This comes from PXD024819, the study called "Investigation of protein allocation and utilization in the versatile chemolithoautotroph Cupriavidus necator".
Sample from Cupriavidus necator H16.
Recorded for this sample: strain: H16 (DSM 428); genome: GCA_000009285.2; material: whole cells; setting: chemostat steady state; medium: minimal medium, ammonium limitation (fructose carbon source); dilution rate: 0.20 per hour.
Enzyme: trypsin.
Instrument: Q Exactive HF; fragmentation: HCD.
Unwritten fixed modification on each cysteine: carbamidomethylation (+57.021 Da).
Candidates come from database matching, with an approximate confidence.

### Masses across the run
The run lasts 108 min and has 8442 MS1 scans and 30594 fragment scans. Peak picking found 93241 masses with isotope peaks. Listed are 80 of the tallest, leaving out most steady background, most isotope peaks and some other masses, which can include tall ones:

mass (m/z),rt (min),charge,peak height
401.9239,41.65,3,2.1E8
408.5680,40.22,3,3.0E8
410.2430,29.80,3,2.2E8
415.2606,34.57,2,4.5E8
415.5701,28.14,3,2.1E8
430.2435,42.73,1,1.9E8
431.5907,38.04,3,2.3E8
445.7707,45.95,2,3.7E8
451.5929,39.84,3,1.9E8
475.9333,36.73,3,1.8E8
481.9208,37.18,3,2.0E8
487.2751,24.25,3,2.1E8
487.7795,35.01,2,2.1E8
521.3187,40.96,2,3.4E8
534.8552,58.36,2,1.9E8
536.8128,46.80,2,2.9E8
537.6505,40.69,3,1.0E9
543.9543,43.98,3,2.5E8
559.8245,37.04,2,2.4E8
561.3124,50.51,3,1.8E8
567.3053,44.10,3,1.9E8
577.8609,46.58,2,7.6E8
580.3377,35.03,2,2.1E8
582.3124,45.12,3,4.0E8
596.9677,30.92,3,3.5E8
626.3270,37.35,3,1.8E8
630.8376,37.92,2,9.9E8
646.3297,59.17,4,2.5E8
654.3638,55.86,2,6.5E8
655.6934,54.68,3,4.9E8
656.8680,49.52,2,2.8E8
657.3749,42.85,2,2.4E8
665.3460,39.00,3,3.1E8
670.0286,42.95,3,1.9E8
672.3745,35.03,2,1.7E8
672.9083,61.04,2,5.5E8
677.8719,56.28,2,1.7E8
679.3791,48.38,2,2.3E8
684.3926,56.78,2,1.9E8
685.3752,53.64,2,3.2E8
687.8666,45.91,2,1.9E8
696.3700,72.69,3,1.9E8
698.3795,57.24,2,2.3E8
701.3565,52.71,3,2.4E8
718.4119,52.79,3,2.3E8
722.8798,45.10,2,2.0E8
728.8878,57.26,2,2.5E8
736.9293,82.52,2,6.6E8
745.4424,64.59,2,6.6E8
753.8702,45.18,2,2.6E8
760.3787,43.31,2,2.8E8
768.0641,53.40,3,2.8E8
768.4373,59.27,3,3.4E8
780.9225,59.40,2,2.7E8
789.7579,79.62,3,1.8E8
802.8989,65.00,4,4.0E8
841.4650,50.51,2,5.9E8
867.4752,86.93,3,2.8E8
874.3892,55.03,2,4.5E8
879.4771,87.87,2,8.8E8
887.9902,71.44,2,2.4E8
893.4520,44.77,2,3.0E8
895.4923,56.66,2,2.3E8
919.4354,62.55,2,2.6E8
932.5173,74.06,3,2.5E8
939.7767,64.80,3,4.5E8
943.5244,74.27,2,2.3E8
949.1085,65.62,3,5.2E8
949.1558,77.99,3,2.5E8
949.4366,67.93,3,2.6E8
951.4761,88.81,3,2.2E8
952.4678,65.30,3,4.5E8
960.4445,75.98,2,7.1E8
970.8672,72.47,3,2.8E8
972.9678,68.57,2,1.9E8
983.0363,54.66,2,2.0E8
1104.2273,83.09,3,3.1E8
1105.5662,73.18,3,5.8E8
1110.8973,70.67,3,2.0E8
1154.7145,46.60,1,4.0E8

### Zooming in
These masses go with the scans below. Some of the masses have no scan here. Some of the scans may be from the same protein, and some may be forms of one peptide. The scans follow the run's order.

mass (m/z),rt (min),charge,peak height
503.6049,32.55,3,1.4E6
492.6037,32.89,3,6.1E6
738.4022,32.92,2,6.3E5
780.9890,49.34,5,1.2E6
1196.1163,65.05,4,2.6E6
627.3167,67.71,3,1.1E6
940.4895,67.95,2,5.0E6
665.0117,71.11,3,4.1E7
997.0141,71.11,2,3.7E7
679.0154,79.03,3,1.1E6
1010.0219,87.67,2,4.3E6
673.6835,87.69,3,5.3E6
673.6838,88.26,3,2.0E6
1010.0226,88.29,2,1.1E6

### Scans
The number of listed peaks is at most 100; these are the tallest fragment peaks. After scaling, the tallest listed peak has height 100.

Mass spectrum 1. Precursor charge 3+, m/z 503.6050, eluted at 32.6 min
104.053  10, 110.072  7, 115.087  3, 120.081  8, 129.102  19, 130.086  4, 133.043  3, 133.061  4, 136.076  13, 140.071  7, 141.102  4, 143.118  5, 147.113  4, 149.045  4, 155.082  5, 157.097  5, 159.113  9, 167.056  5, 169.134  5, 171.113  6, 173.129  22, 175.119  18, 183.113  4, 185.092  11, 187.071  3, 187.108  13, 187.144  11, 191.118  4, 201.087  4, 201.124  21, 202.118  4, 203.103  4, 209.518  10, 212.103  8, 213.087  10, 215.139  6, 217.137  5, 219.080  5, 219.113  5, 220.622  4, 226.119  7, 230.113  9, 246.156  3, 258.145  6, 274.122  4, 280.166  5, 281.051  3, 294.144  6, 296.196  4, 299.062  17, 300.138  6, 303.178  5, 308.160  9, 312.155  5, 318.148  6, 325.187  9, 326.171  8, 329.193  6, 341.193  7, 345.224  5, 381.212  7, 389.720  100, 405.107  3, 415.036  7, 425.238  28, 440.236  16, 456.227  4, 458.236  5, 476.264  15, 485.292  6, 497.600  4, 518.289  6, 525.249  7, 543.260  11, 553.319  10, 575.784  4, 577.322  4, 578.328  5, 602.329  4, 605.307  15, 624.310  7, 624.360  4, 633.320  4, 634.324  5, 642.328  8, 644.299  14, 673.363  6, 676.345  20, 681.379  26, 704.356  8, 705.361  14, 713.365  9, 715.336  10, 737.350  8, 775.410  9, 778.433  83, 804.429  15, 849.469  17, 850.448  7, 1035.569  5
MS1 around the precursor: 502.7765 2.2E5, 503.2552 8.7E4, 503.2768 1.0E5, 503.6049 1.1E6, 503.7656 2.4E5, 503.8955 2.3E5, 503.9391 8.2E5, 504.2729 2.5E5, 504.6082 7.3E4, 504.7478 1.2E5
Best candidate: QTLMSVAPGALHQR (very strong, 99%)
Source protein: Fructose-1,6-bisphosphatase class 1 2 (fbp2, P19911) (or a close relative)
Identified fragments: 104.053 Imm-M | 110.072 Imm-H | 143.118 int VA-CO | 155.082 int PG | 159.113 int SV-CO | 171.113 int VA | 175.119 y1 | 187.108 int SV | 187.144 int TL-CO | 202.118 a2 | 212.103 b2-H2O | 213.087 b2-NH3 | 215.139 int TL | 219.080 int MS | 220.622 y3²⁺ | 226.119 int APG | 230.113 b2 | 258.145 int SVA | 300.138 int MSV-H2O | 303.178 y2 | 318.148 int MSV | 325.187 b3-H2O | 326.171 b3-NH3 | 341.193 y6²⁺ | 389.720 y7²⁺ | 425.238 y8²⁺ | 440.236 y3 | 456.227 b4-H2O | 476.264 int PGALH | 497.600 prec-H2O³⁺ | 518.289 y10²⁺ | 543.260 b5-H2O | 553.319 y4 | 624.360 y5 | 642.328 b6-H2O | 681.379 y6 | 713.365 b7-H2O | 778.433 y7 | 849.469 y8 | 1035.569 y10

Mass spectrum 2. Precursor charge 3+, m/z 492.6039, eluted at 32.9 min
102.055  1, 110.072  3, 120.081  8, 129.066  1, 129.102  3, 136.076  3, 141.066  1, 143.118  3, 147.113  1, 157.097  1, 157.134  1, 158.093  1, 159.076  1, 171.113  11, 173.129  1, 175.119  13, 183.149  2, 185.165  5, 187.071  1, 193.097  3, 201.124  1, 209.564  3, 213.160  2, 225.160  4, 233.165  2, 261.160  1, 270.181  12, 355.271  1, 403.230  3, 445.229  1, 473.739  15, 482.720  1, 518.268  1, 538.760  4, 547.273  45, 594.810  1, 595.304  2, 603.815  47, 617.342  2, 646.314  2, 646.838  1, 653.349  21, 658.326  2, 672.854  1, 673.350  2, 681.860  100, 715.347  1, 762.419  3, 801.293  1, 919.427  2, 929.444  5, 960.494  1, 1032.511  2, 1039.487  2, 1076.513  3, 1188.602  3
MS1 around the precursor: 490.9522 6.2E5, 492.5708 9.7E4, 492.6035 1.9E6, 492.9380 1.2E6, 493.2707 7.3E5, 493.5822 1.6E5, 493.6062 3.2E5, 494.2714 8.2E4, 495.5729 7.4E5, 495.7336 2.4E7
Best candidate: IGVIFGSRNEVER (very strong, 99%)
Source protein: Fructose-1,6-bisphosphatase class 1 2 (fbp2, P19911) (or a close relative)
Identified fragments: 102.055 Imm-E | 120.081 Imm-F | 129.102 int GV-CO | 143.118 a2 | 157.097 int GV | 158.093 y1-NH3 | 171.113 b2 | 175.119 y1 | 185.165 int VI-CO | 213.160 int VI | 233.165 int IF-CO | 261.160 int IF | 270.181 b3 | 403.230 y3 | 445.229 y7²⁺ | 473.739 y8²⁺ | 538.760 y9-NH3²⁺ | 547.273 y9²⁺ | 594.810 y10-H2O²⁺ | 595.304 y10-NH3²⁺ | 603.815 y10²⁺ | 646.314 y5 | 653.349 y11²⁺ | 672.854 y12-H2O²⁺ | 673.350 y12-NH3²⁺ | 681.860 y12²⁺ | 929.444 y8-NH3 | 1076.513 y9-NH3

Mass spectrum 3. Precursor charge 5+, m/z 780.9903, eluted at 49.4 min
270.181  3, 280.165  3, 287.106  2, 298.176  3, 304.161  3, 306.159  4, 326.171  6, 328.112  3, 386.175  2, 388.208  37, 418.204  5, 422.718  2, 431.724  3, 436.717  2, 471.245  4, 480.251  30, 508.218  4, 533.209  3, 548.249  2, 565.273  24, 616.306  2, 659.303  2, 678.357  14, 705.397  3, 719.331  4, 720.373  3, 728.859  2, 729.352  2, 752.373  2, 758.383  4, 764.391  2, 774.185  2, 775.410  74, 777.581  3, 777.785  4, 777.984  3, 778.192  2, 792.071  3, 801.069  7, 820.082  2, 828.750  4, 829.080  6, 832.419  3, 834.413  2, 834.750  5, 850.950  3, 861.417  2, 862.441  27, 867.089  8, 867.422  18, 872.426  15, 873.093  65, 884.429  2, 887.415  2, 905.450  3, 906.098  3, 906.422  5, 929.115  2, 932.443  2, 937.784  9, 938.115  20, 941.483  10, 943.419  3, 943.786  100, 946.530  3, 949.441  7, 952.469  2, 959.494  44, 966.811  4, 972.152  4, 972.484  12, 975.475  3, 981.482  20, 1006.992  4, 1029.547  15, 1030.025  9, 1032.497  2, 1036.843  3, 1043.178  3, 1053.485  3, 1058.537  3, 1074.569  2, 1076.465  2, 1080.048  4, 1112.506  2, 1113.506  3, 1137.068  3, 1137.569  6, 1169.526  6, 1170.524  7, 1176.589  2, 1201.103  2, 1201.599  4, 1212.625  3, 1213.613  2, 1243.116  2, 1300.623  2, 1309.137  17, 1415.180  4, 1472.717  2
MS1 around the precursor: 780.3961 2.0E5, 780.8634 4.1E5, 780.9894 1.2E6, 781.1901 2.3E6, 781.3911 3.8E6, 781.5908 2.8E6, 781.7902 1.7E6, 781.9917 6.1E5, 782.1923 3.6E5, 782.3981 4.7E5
Best candidate: IGVIFGSRNEVERIEGYHTDQTDPDLPSPLFNER (strong, 90%)
Source protein: Fructose-1,6-bisphosphatase class 1 2 (fbp2, P19911)
Identified fragments: 270.181 b3 | 280.165 int LPS-H2O | 298.176 int LPS | 304.161 y2 | 326.171 int PDL | 328.112 int DPD | 388.208 y6²⁺ | 418.204 y3 | 422.718 y7-H2O²⁺ | 431.724 y7²⁺ | 471.245 y8-H2O²⁺ | 480.251 y8²⁺ | 548.249 y4-NH3 | 565.273 y4 | 678.357 y5 | 758.383 b20³⁺ | 775.410 y6 | 777.581 prec-NH3⁵⁺ | 777.785 prec-NH3⁵⁺ iso1 | 777.984 prec-NH3⁵⁺ iso2 | 778.192 prec-NH3⁵⁺ iso3 | 801.069 b21³⁺ | 834.750 b22³⁺ | 862.441 y7 | 867.422 y22³⁺ | 873.093 b23³⁺ | 905.450 b24³⁺ | 941.483 y8-H2O | 943.786 b25³⁺ | 959.494 y8 | 981.482 b26³⁺ | 1137.068 b20²⁺ | 1137.569 b20²⁺ iso1 | 1201.103 b21²⁺ | 1201.599 b21²⁺ iso1 | 1243.116 b22-NH3²⁺ | 1300.623 y22²⁺ | 1309.137 b23²⁺ | 1415.180 b25²⁺

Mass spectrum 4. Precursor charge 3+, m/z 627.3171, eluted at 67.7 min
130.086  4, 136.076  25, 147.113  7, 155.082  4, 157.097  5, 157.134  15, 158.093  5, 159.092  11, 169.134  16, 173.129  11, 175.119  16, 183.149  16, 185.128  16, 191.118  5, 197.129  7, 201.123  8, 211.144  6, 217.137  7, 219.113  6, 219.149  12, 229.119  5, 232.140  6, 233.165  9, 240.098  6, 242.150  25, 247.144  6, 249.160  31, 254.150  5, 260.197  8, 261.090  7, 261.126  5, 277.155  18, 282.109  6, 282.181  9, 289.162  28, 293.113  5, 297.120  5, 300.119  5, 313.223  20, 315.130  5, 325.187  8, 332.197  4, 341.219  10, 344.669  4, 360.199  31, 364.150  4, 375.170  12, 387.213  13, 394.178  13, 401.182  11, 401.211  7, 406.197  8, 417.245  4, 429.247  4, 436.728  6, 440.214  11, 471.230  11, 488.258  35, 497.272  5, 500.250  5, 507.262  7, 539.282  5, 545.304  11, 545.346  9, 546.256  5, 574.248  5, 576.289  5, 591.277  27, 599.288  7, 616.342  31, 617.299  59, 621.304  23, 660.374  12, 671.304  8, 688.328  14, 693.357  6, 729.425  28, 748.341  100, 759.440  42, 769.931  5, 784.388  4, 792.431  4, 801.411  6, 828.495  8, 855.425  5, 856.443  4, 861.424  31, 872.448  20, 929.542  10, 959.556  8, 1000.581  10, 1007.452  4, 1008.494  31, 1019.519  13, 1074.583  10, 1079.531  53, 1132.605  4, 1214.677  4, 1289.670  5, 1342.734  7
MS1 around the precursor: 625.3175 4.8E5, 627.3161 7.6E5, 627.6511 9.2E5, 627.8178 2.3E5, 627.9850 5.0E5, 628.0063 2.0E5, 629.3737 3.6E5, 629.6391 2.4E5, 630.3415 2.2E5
Best candidate: LYEANPIAFLMEQAGGR (very strong, 99%)
Source protein: Fructose-1,6-bisphosphatase class 1 2 (fbp2, P19911) (or a close relative)
Identified fragments: 136.076 Imm-Y | 157.134 int IA-CO | 158.093 y1-NH3 | 175.119 y1 | 183.149 int PI-CO | 185.128 int IA | 191.118 int AF-CO | 211.144 int PI | 219.113 int AF | 232.140 y2 | 249.160 a2 | 261.090 int ME | 277.155 b2 | 282.181 int PIA | 289.162 y3 | 293.113 int YE | 297.120 int EAN-H2O | 315.130 int EAN | 325.187 int NPI | 332.197 int IAF | 360.199 y4 | 364.150 int YEA | 406.197 b3 | 429.247 int PIAF | 471.230 y5-NH3 | 488.258 y5 | 574.248 b5-NH3 | 591.277 b5 | 599.288 y6-H2O | 617.299 y6 | 671.304 b6-NH3 | 688.328 b6 | 693.357 y13-H2O²⁺ | 748.341 y7 | 784.388 b7-NH3 | 801.411 b7 | 855.425 b8-NH3 | 861.424 y8 | 872.448 b8 | 1008.494 y9 | 1019.519 b9 | 1079.531 y10 | 1132.605 b10 | 1289.670 y12

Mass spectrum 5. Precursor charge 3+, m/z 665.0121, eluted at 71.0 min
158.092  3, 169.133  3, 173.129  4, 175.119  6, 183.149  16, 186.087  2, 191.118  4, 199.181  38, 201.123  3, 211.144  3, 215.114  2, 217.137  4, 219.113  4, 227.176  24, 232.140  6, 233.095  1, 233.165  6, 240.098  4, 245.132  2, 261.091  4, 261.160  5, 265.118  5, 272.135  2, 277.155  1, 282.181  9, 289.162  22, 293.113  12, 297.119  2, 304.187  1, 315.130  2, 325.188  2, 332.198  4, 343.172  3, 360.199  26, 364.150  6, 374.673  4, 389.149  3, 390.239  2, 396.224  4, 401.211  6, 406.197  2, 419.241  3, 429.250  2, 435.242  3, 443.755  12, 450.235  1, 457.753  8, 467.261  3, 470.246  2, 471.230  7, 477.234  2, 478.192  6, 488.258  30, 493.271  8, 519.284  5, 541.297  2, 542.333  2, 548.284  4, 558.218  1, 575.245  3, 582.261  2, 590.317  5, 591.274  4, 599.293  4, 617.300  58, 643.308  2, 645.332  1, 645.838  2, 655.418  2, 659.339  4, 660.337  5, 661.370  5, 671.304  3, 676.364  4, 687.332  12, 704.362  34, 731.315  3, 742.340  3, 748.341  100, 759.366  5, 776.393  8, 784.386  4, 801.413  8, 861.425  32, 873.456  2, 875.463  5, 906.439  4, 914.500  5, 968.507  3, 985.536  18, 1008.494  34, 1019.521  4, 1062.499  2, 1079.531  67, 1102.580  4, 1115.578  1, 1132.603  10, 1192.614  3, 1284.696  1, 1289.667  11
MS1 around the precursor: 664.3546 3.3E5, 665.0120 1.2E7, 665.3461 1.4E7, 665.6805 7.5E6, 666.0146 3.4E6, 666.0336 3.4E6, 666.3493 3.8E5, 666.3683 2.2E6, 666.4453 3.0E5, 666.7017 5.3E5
Relative to scan 4, the neutral mass is about 113.09 Da heavier. Recurring here: scan 4's y4, y5, y6, y7, y8, y9, y10 and y12. Moved by the same mass: scan 4's b2 to 390.239 (b3 here), b3 to 519.284 (b4 here), b5 to 704.362 (b6 here), b6 to 801.413 (b7 here), b7 to 914.500 (b8 here).
Best candidate: LLYEANPIAFLMEQAGGR (very strong, 99%)
Source protein: Fructose-1,6-bisphosphatase class 1 2 (fbp2, P19911) (or a close relative)
Identified fragments: 158.092 y1-NH3 | 175.119 y1 | 183.149 int PI-CO | 186.087 int AN | 191.118 int AF-CO | 199.181 a2 | 211.144 int PI | 215.114 y2-NH3 | 217.137 int LM-CO | 219.113 int AF | 227.176 b2 | 232.140 y2 | 233.095 int ME-CO | 233.165 int FL-CO | 245.132 int LM | 261.091 int ME | 261.160 int FL | 265.118 int YE-CO | 272.135 y3-NH3 | 277.155 int LY | 282.181 int PIA | 289.162 y3 | 293.113 int YE | 297.119 int EAN-H2O | 315.130 int EAN | 325.188 int NPI | 332.198 int IAF | 343.172 y4-NH3 | 360.199 y4 | 364.150 int YEA | 374.673 y7²⁺ | 389.149 int MEQ | 390.239 b3 | 396.224 int ANPI | 406.197 int LYE | 429.250 int PIAF | 471.230 y5-NH3 | 477.234 int LYEA | 478.192 int YEAN | 488.258 y5 | 519.284 b4 | 542.333 int PIAFL | 590.317 b5 | 599.293 y6-H2O | 617.300 y6 | 645.332 y12²⁺ | 659.339 prec-NH3³⁺ | 676.364 a6 | 687.332 b6-NH3 | 704.362 b6 | 731.315 y7-NH3 | 748.341 y7 | 784.386 b7-NH3 | 801.413 b7 | 861.425 y8 | 914.500 b8 | 968.507 b9-NH3 | 985.536 b9 | 1008.494 y9 | 1062.499 y10-NH3 | 1079.531 y10 | 1115.578 b10-NH3 | 1132.603 b10 | 1192.614 y11 | 1289.667 y12

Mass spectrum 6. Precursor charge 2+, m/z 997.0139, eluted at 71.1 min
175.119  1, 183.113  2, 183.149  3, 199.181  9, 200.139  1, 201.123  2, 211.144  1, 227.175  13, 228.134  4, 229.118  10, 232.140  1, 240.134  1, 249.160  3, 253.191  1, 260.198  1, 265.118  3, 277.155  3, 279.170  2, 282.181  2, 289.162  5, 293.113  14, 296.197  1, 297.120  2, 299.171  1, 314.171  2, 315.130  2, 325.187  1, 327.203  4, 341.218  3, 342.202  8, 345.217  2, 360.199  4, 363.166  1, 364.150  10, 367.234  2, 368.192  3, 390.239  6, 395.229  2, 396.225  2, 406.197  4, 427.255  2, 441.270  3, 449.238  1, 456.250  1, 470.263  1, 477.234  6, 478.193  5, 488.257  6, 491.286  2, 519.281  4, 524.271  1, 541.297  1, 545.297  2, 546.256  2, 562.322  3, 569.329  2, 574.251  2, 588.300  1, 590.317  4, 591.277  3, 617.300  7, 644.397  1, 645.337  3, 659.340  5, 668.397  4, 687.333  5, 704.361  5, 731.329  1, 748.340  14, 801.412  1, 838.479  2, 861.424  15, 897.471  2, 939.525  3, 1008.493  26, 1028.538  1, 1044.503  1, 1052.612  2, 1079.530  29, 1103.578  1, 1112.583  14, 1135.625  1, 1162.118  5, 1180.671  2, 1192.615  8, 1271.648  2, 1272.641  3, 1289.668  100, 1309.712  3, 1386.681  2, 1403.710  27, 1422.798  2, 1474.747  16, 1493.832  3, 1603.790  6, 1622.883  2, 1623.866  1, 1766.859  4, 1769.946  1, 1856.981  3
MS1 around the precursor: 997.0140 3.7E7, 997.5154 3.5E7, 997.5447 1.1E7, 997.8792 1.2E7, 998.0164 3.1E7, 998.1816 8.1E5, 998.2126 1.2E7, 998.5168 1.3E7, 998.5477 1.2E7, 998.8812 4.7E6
Same neutral mass as scan 5, at another charge and at about the same time. The peaks in common include that scan's y6, y7, y8, y9, y10, y11, y12 and y12²⁺.
Best candidate: LLYEANPIAFLMEQAGGR (very strong, 99%)
Source protein: Fructose-1,6-bisphosphatase class 1 2 (fbp2, P19911) (or a close relative)
Identified fragments: 175.119 y1 | 183.149 int PI-CO | 199.181 a2 | 211.144 int PI | 227.175 b2 | 232.140 y2 | 249.160 int LY-CO | 265.118 int YE-CO | 277.155 int LY | 282.181 int PIA | 289.162 y3 | 293.113 int YE | 297.120 int EAN-H2O | 315.130 int EAN | 325.187 int NPI | 360.199 y4 | 364.150 int YEA | 390.239 b3 | 396.225 int ANPI | 406.197 int LYE | 477.234 int LYEA | 478.193 int YEAN | 488.257 y5 | 491.286 a4 | 519.281 b4 | 562.322 a5 | 588.300 y11-NH3²⁺ | 590.317 b5 | 617.300 y6 | 645.337 y12²⁺ | 687.333 b6-NH3 | 704.361 b6 | 748.340 y7 | 801.412 b7 | 861.424 y8 | 897.471 b8-NH3 | 1008.493 y9 | 1079.530 y10 | 1192.615 y11 | 1271.648 y12-H2O | 1272.641 y12-NH3 | 1289.668 y12 | 1386.681 y13-NH3 | 1403.710 y13 | 1474.747 y14 | 1603.790 y15 | 1766.859 y16

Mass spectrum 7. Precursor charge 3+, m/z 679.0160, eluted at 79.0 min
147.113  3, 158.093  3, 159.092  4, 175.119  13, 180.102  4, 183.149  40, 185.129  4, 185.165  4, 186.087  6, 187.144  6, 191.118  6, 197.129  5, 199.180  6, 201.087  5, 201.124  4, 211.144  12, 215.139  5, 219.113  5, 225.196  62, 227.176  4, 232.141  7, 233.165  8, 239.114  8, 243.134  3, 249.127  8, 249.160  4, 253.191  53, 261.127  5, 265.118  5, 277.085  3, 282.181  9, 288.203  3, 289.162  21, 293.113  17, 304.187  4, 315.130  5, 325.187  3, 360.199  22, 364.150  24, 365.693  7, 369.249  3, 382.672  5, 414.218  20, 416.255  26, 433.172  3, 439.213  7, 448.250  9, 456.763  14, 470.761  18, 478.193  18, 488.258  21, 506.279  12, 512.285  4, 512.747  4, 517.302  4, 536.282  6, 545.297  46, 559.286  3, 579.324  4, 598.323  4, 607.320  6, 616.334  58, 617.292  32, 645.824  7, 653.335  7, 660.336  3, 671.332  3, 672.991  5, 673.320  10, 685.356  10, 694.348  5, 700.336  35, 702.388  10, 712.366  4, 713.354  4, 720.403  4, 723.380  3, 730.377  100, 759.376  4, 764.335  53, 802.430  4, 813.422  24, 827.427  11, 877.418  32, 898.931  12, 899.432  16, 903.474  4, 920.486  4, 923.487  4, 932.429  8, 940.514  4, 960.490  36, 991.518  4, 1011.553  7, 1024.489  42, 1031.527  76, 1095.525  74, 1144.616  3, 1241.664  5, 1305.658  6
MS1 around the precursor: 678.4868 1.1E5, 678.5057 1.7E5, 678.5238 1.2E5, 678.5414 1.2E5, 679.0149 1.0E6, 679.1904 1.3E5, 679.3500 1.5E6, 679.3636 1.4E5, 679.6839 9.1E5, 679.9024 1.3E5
Relative to scan 5, the neutral mass is about 42.01 Da heavier. Shared peaks include scan 5's y1, y2, y3, y4 and y5.
Best candidate: [+26.0157]-LLYEANPIAFLM[+15.9949]EQAGGR (moderate, 80%)
Source protein: Fructose-1,6-bisphosphatase class 1 2 (fbp2, P19911) (or a close relative), if the peptide is right
Identified fragments: 158.093 y1-NH3 | 175.119 y1 | 183.149 int PI-CO | 185.129 int IA | 186.087 int AN | 191.118 int AF-CO | 201.087 int EA | 211.144 int PI | 219.113 int AF | 225.196 a2 | 232.141 y2 | 253.191 b2 | 261.127 int LM[+15.9949] | 265.118 int YE-CO | 277.085 int M[+15.9949]E | 282.181 int PIA | 289.162 y3 | 293.113 int YE | 315.130 int EAN | 325.187 int NPI | 360.199 y4 | 364.150 int YEA | 382.672 y7²⁺ | 416.255 b3 | 439.213 y8²⁺ | 478.193 int YEAN | 488.258 y5 | 512.747 y9²⁺ | 517.302 a4 | 545.297 b4 | 598.323 b5-H2O | 616.334 b5 | 653.335 y12²⁺ | 700.336 y7-CH4SO | 712.366 b6-H2O | 713.354 b6-NH3 | 730.377 b6 | 764.335 y7 | 813.422 y8-CH4SO | 827.427 b7 | 877.418 y8 | 923.487 b8-NH3 | 940.514 b8 | 960.490 y9-CH4SO | 1011.553 b9 | 1024.489 y9 | 1031.527 y10-CH4SO | 1095.525 y10 | 1144.616 y11-CH4SO | 1241.664 y12-CH4SO | 1305.658 y12

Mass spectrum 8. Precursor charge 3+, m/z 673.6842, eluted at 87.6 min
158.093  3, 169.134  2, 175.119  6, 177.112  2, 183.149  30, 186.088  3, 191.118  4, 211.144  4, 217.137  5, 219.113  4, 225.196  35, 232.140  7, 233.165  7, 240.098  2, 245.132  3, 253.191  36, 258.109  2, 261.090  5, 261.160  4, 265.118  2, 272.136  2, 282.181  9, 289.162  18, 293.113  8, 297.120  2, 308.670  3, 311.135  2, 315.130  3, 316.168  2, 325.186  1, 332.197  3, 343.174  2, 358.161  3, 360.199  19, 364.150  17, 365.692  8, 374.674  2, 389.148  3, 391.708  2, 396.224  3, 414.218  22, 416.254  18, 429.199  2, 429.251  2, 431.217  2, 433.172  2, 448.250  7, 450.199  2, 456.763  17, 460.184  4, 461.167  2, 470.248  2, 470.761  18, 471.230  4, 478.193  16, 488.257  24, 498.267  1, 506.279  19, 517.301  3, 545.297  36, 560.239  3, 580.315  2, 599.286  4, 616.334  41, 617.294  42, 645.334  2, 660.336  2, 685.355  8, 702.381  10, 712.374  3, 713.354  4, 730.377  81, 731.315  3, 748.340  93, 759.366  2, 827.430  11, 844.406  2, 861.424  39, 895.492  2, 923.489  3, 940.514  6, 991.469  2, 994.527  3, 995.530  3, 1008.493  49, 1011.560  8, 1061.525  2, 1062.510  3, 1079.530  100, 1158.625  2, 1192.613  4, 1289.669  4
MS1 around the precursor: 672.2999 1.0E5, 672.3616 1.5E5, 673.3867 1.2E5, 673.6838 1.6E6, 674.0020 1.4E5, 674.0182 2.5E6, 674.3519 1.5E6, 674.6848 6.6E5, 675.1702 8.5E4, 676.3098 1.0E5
Compared with scan 5, the neutral mass is about 26.02 Da heavier. Recurring here: scan 5's y7, y7²⁺, y8, y9, y10, y11, y12 and y12²⁺. Shifted by that mass: scan 5's b2 to 253.191, b3 to 416.254, b4 to 545.297, b5 to 616.334, b6 to 730.377.
Best candidate: [+26.0157]-LLYEANPIAFLMEQAGGR (strong, 85%)
Source protein: Fructose-1,6-bisphosphatase class 1 2 (fbp2, P19911) (or a close relative)
Identified fragments: 158.093 y1-NH3 | 175.119 y1 | 183.149 int PI-CO | 186.088 int AN | 191.118 int AF-CO | 211.144 int PI | 217.137 int LM-CO | 219.113 int AF | 225.196 a2 | 232.140 y2 | 233.165 int FL-CO | 240.098 int EQ-H2O | 245.132 int LM | 253.191 b2 | 258.109 int EQ | 261.090 int ME | 261.160 int FL | 265.118 int YE-CO | 272.136 y3-NH3 | 282.181 int PIA | 289.162 y3 | 293.113 int YE | 297.120 int EAN-H2O | 315.130 int EAN | 325.186 int NPI | 332.197 int IAF | 343.174 y4-NH3 | 360.199 y4 | 364.150 int YEA | 374.674 y7²⁺ | 389.148 int MEQ | 396.224 int ANPI | 416.254 b3 | 429.251 int PIAF | 431.217 y8²⁺ | 460.184 int MEQA | 471.230 y5-NH3 | 478.193 int YEAN | 488.257 y5 | 517.301 a4 | 545.297 b4 | 599.286 y6-H2O | 616.334 b5 | 617.294 y6 | 645.334 y12²⁺ | 702.381 a6 | 713.354 b6-NH3 | 730.377 b6 | 731.315 y7-NH3 | 748.340 y7 | 827.430 b7 | 844.406 y8-NH3 | 861.424 y8 | 923.489 b8-NH3 | 940.514 b8 | 991.469 y9-NH3 | 994.527 b9-NH3 | 995.530 b9-NH3 iso1 | 1008.493 y9 | 1011.560 b9 | 1061.525 y10-H2O | 1062.510 y10-NH3 | 1079.530 y10 | 1158.625 b10 | 1192.613 y11 | 1289.669 y12

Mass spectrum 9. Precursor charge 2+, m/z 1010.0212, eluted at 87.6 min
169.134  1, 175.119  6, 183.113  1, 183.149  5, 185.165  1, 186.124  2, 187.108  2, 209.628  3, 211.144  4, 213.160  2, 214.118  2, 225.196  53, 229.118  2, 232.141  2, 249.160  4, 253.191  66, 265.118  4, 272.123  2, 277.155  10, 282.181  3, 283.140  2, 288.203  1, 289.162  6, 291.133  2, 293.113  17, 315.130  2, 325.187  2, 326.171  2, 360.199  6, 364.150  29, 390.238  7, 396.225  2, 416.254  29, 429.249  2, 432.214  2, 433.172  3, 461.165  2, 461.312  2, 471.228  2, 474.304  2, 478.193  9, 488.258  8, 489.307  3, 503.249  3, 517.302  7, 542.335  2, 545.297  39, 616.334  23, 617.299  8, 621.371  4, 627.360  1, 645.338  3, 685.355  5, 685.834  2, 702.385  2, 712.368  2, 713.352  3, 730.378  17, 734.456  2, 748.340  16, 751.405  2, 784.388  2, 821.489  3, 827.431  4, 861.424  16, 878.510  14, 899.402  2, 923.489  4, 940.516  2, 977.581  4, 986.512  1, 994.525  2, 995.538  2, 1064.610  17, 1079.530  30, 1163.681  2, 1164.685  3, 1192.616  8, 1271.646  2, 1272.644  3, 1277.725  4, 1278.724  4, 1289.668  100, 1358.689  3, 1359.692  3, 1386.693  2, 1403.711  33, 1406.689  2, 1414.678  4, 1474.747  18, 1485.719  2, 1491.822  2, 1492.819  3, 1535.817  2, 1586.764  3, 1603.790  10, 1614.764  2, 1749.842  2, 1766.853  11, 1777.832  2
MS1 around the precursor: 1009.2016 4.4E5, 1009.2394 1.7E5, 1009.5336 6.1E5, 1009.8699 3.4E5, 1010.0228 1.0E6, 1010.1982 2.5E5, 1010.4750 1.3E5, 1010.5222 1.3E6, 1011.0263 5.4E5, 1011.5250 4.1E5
The same neutral mass as scan 8, at another charge and at about the same time. Recurring here: that scan's y5, y6, y7, y8, y10, y11, y12 and y12²⁺.
Best candidate: [+26.0157]-LLYEANPIAFLMEQAGGR (strong, 85%)
Source protein: Fructose-1,6-bisphosphatase class 1 2 (fbp2, P19911) (or a close relative)
Identified fragments: 175.119 y1 | 183.149 int PI-CO | 211.144 int PI | 225.196 a2 | 232.141 y2 | 249.160 int LY-CO | 253.191 b2 | 265.118 int YE-CO | 277.155 int LY | 282.181 int PIA | 283.140 int ANP | 289.162 y3 | 293.113 int YE | 315.130 int EAN | 325.187 int NPI | 360.199 y4 | 364.150 int YEA | 396.225 int ANPI | 416.254 b3 | 429.249 int PIAF | 471.228 y5-NH3 | 478.193 int YEAN | 488.258 y5 | 517.302 a4 | 542.335 int PIAFL | 545.297 b4 | 616.334 b5 | 617.299 y6 | 645.338 y12²⁺ | 702.385 a6 | 712.368 b6-H2O | 713.352 b6-NH3 | 730.378 b6 | 748.340 y7 | 827.431 b7 | 861.424 y8 | 923.489 b8-NH3 | 940.516 b8 | 994.525 b9-NH3 | 1079.530 y10 | 1192.616 y11 | 1271.646 y12-H2O | 1272.644 y12-NH3 | 1289.668 y12 | 1386.693 y13-NH3 | 1403.711 y13 | 1474.747 y14 | 1586.764 y15-NH3 | 1603.790 y15 | 1749.842 y16-NH3 | 1766.853 y16

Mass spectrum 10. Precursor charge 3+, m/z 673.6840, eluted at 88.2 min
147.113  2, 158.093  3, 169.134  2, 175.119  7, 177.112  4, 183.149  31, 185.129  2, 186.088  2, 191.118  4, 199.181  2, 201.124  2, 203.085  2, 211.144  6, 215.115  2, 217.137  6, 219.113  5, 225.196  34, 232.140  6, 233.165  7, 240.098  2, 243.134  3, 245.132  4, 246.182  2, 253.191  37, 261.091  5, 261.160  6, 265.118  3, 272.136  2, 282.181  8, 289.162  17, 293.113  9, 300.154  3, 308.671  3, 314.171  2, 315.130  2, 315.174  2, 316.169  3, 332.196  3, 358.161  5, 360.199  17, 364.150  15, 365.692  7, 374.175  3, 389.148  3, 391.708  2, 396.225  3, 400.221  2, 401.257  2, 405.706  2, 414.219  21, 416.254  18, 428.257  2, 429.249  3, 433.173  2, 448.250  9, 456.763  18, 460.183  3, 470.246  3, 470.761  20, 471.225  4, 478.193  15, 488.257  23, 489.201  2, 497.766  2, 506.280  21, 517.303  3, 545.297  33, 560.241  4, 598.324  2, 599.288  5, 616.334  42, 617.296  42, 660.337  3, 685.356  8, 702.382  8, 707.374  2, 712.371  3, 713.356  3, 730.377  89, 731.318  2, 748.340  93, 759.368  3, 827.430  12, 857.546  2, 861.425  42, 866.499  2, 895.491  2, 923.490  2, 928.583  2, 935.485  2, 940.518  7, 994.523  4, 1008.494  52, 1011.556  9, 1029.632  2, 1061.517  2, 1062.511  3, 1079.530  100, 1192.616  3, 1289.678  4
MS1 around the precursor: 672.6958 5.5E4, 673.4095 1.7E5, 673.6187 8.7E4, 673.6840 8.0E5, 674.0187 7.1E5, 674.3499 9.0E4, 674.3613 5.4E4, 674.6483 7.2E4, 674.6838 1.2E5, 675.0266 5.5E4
Same precursor as scan 8. Recurring here: scan 8's y5, y6, y7, y8, y9, y10, y11 and y12.
Best candidate: [+26.0157]-LLYEANPIAFLMEQAGGR (strong, 85%)
Source protein: Fructose-1,6-bisphosphatase class 1 2 (fbp2, P19911) (or a close relative)
Identified fragments: 158.093 y1-NH3 | 175.119 y1 | 183.149 int PI-CO | 185.129 int IA | 186.088 int AN | 191.118 int AF-CO | 211.144 int PI | 215.115 y2-NH3 | 217.137 int LM-CO | 219.113 int AF | 225.196 a2 | 232.140 y2 | 233.165 int FL-CO | 245.132 int LM | 253.191 b2 | 261.091 int ME | 261.160 int FL | 265.118 int YE-CO | 272.136 y3-NH3 | 282.181 int PIA | 289.162 y3 | 293.113 int YE | 315.130 int EAN | 332.196 int IAF | 360.199 y4 | 364.150 int YEA | 374.175 int LME | 389.148 int MEQ | 396.225 int ANPI | 416.254 b3 | 429.249 int PIAF | 460.183 int MEQA | 478.193 int YEAN | 488.257 y5 | 517.303 a4 | 545.297 b4 | 598.324 b5-H2O | 599.288 y6-H2O | 616.334 b5 | 617.296 y6 | 702.382 a6 | 712.371 b6-H2O | 713.356 b6-NH3 | 730.377 b6 | 731.318 y7-NH3 | 748.340 y7 | 827.430 b7 | 861.425 y8 | 923.490 b8-NH3 | 940.518 b8 | 994.523 b9-NH3 | 1008.494 y9 | 1011.556 b9 | 1061.517 y10-H2O | 1062.511 y10-NH3 | 1079.530 y10 | 1192.616 y11 | 1289.678 y12

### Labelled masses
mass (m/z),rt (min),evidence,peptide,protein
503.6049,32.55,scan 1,QTLMSVAPGALHQR,fbp2 (or a close relative)
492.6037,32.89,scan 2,IGVIFGSRNEVER,fbp2 (or a close relative)
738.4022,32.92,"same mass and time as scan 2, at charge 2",IGVIFGSRNEVER,fbp2 (or a close relative)
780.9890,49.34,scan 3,IGVIFGSRNEVERIEGYHTDQTDPDLPSPLFNER,fbp2
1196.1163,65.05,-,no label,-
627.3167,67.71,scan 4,LYEANPIAFLMEQAGGR,fbp2 (or a close relative)
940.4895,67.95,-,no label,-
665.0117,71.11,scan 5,LLYEANPIAFLMEQAGGR,fbp2 (or a close relative)
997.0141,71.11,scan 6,LLYEANPIAFLMEQAGGR,fbp2 (or a close relative)
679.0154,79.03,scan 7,[+26.0157]-LLYEANPIAFLM[+15.9949]EQAGGR (uncertain),"fbp2 (or a close relative), if the peptide is right"
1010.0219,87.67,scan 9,[+26.0157]-LLYEANPIAFLMEQAGGR,fbp2 (or a close relative)
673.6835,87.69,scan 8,[+26.0157]-LLYEANPIAFLMEQAGGR,fbp2 (or a close relative)
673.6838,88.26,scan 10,[+26.0157]-LLYEANPIAFLMEQAGGR,fbp2 (or a close relative)
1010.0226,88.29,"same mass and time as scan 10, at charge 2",[+26.0157]-LLYEANPIAFLMEQAGGR,fbp2 (or a close relative)

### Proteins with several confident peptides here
- Scans 1, 2, 3, 4, 5, 6, 8, 9 and 10: 5 peptides of Fructose-1,6-bisphosphatase class 1 2 (fbp2, P19911). These scans cover residues 287-304 and 310-357 of its 364 residues. 4 of the peptides could also come from a close relative. Scan 7 may belong here too.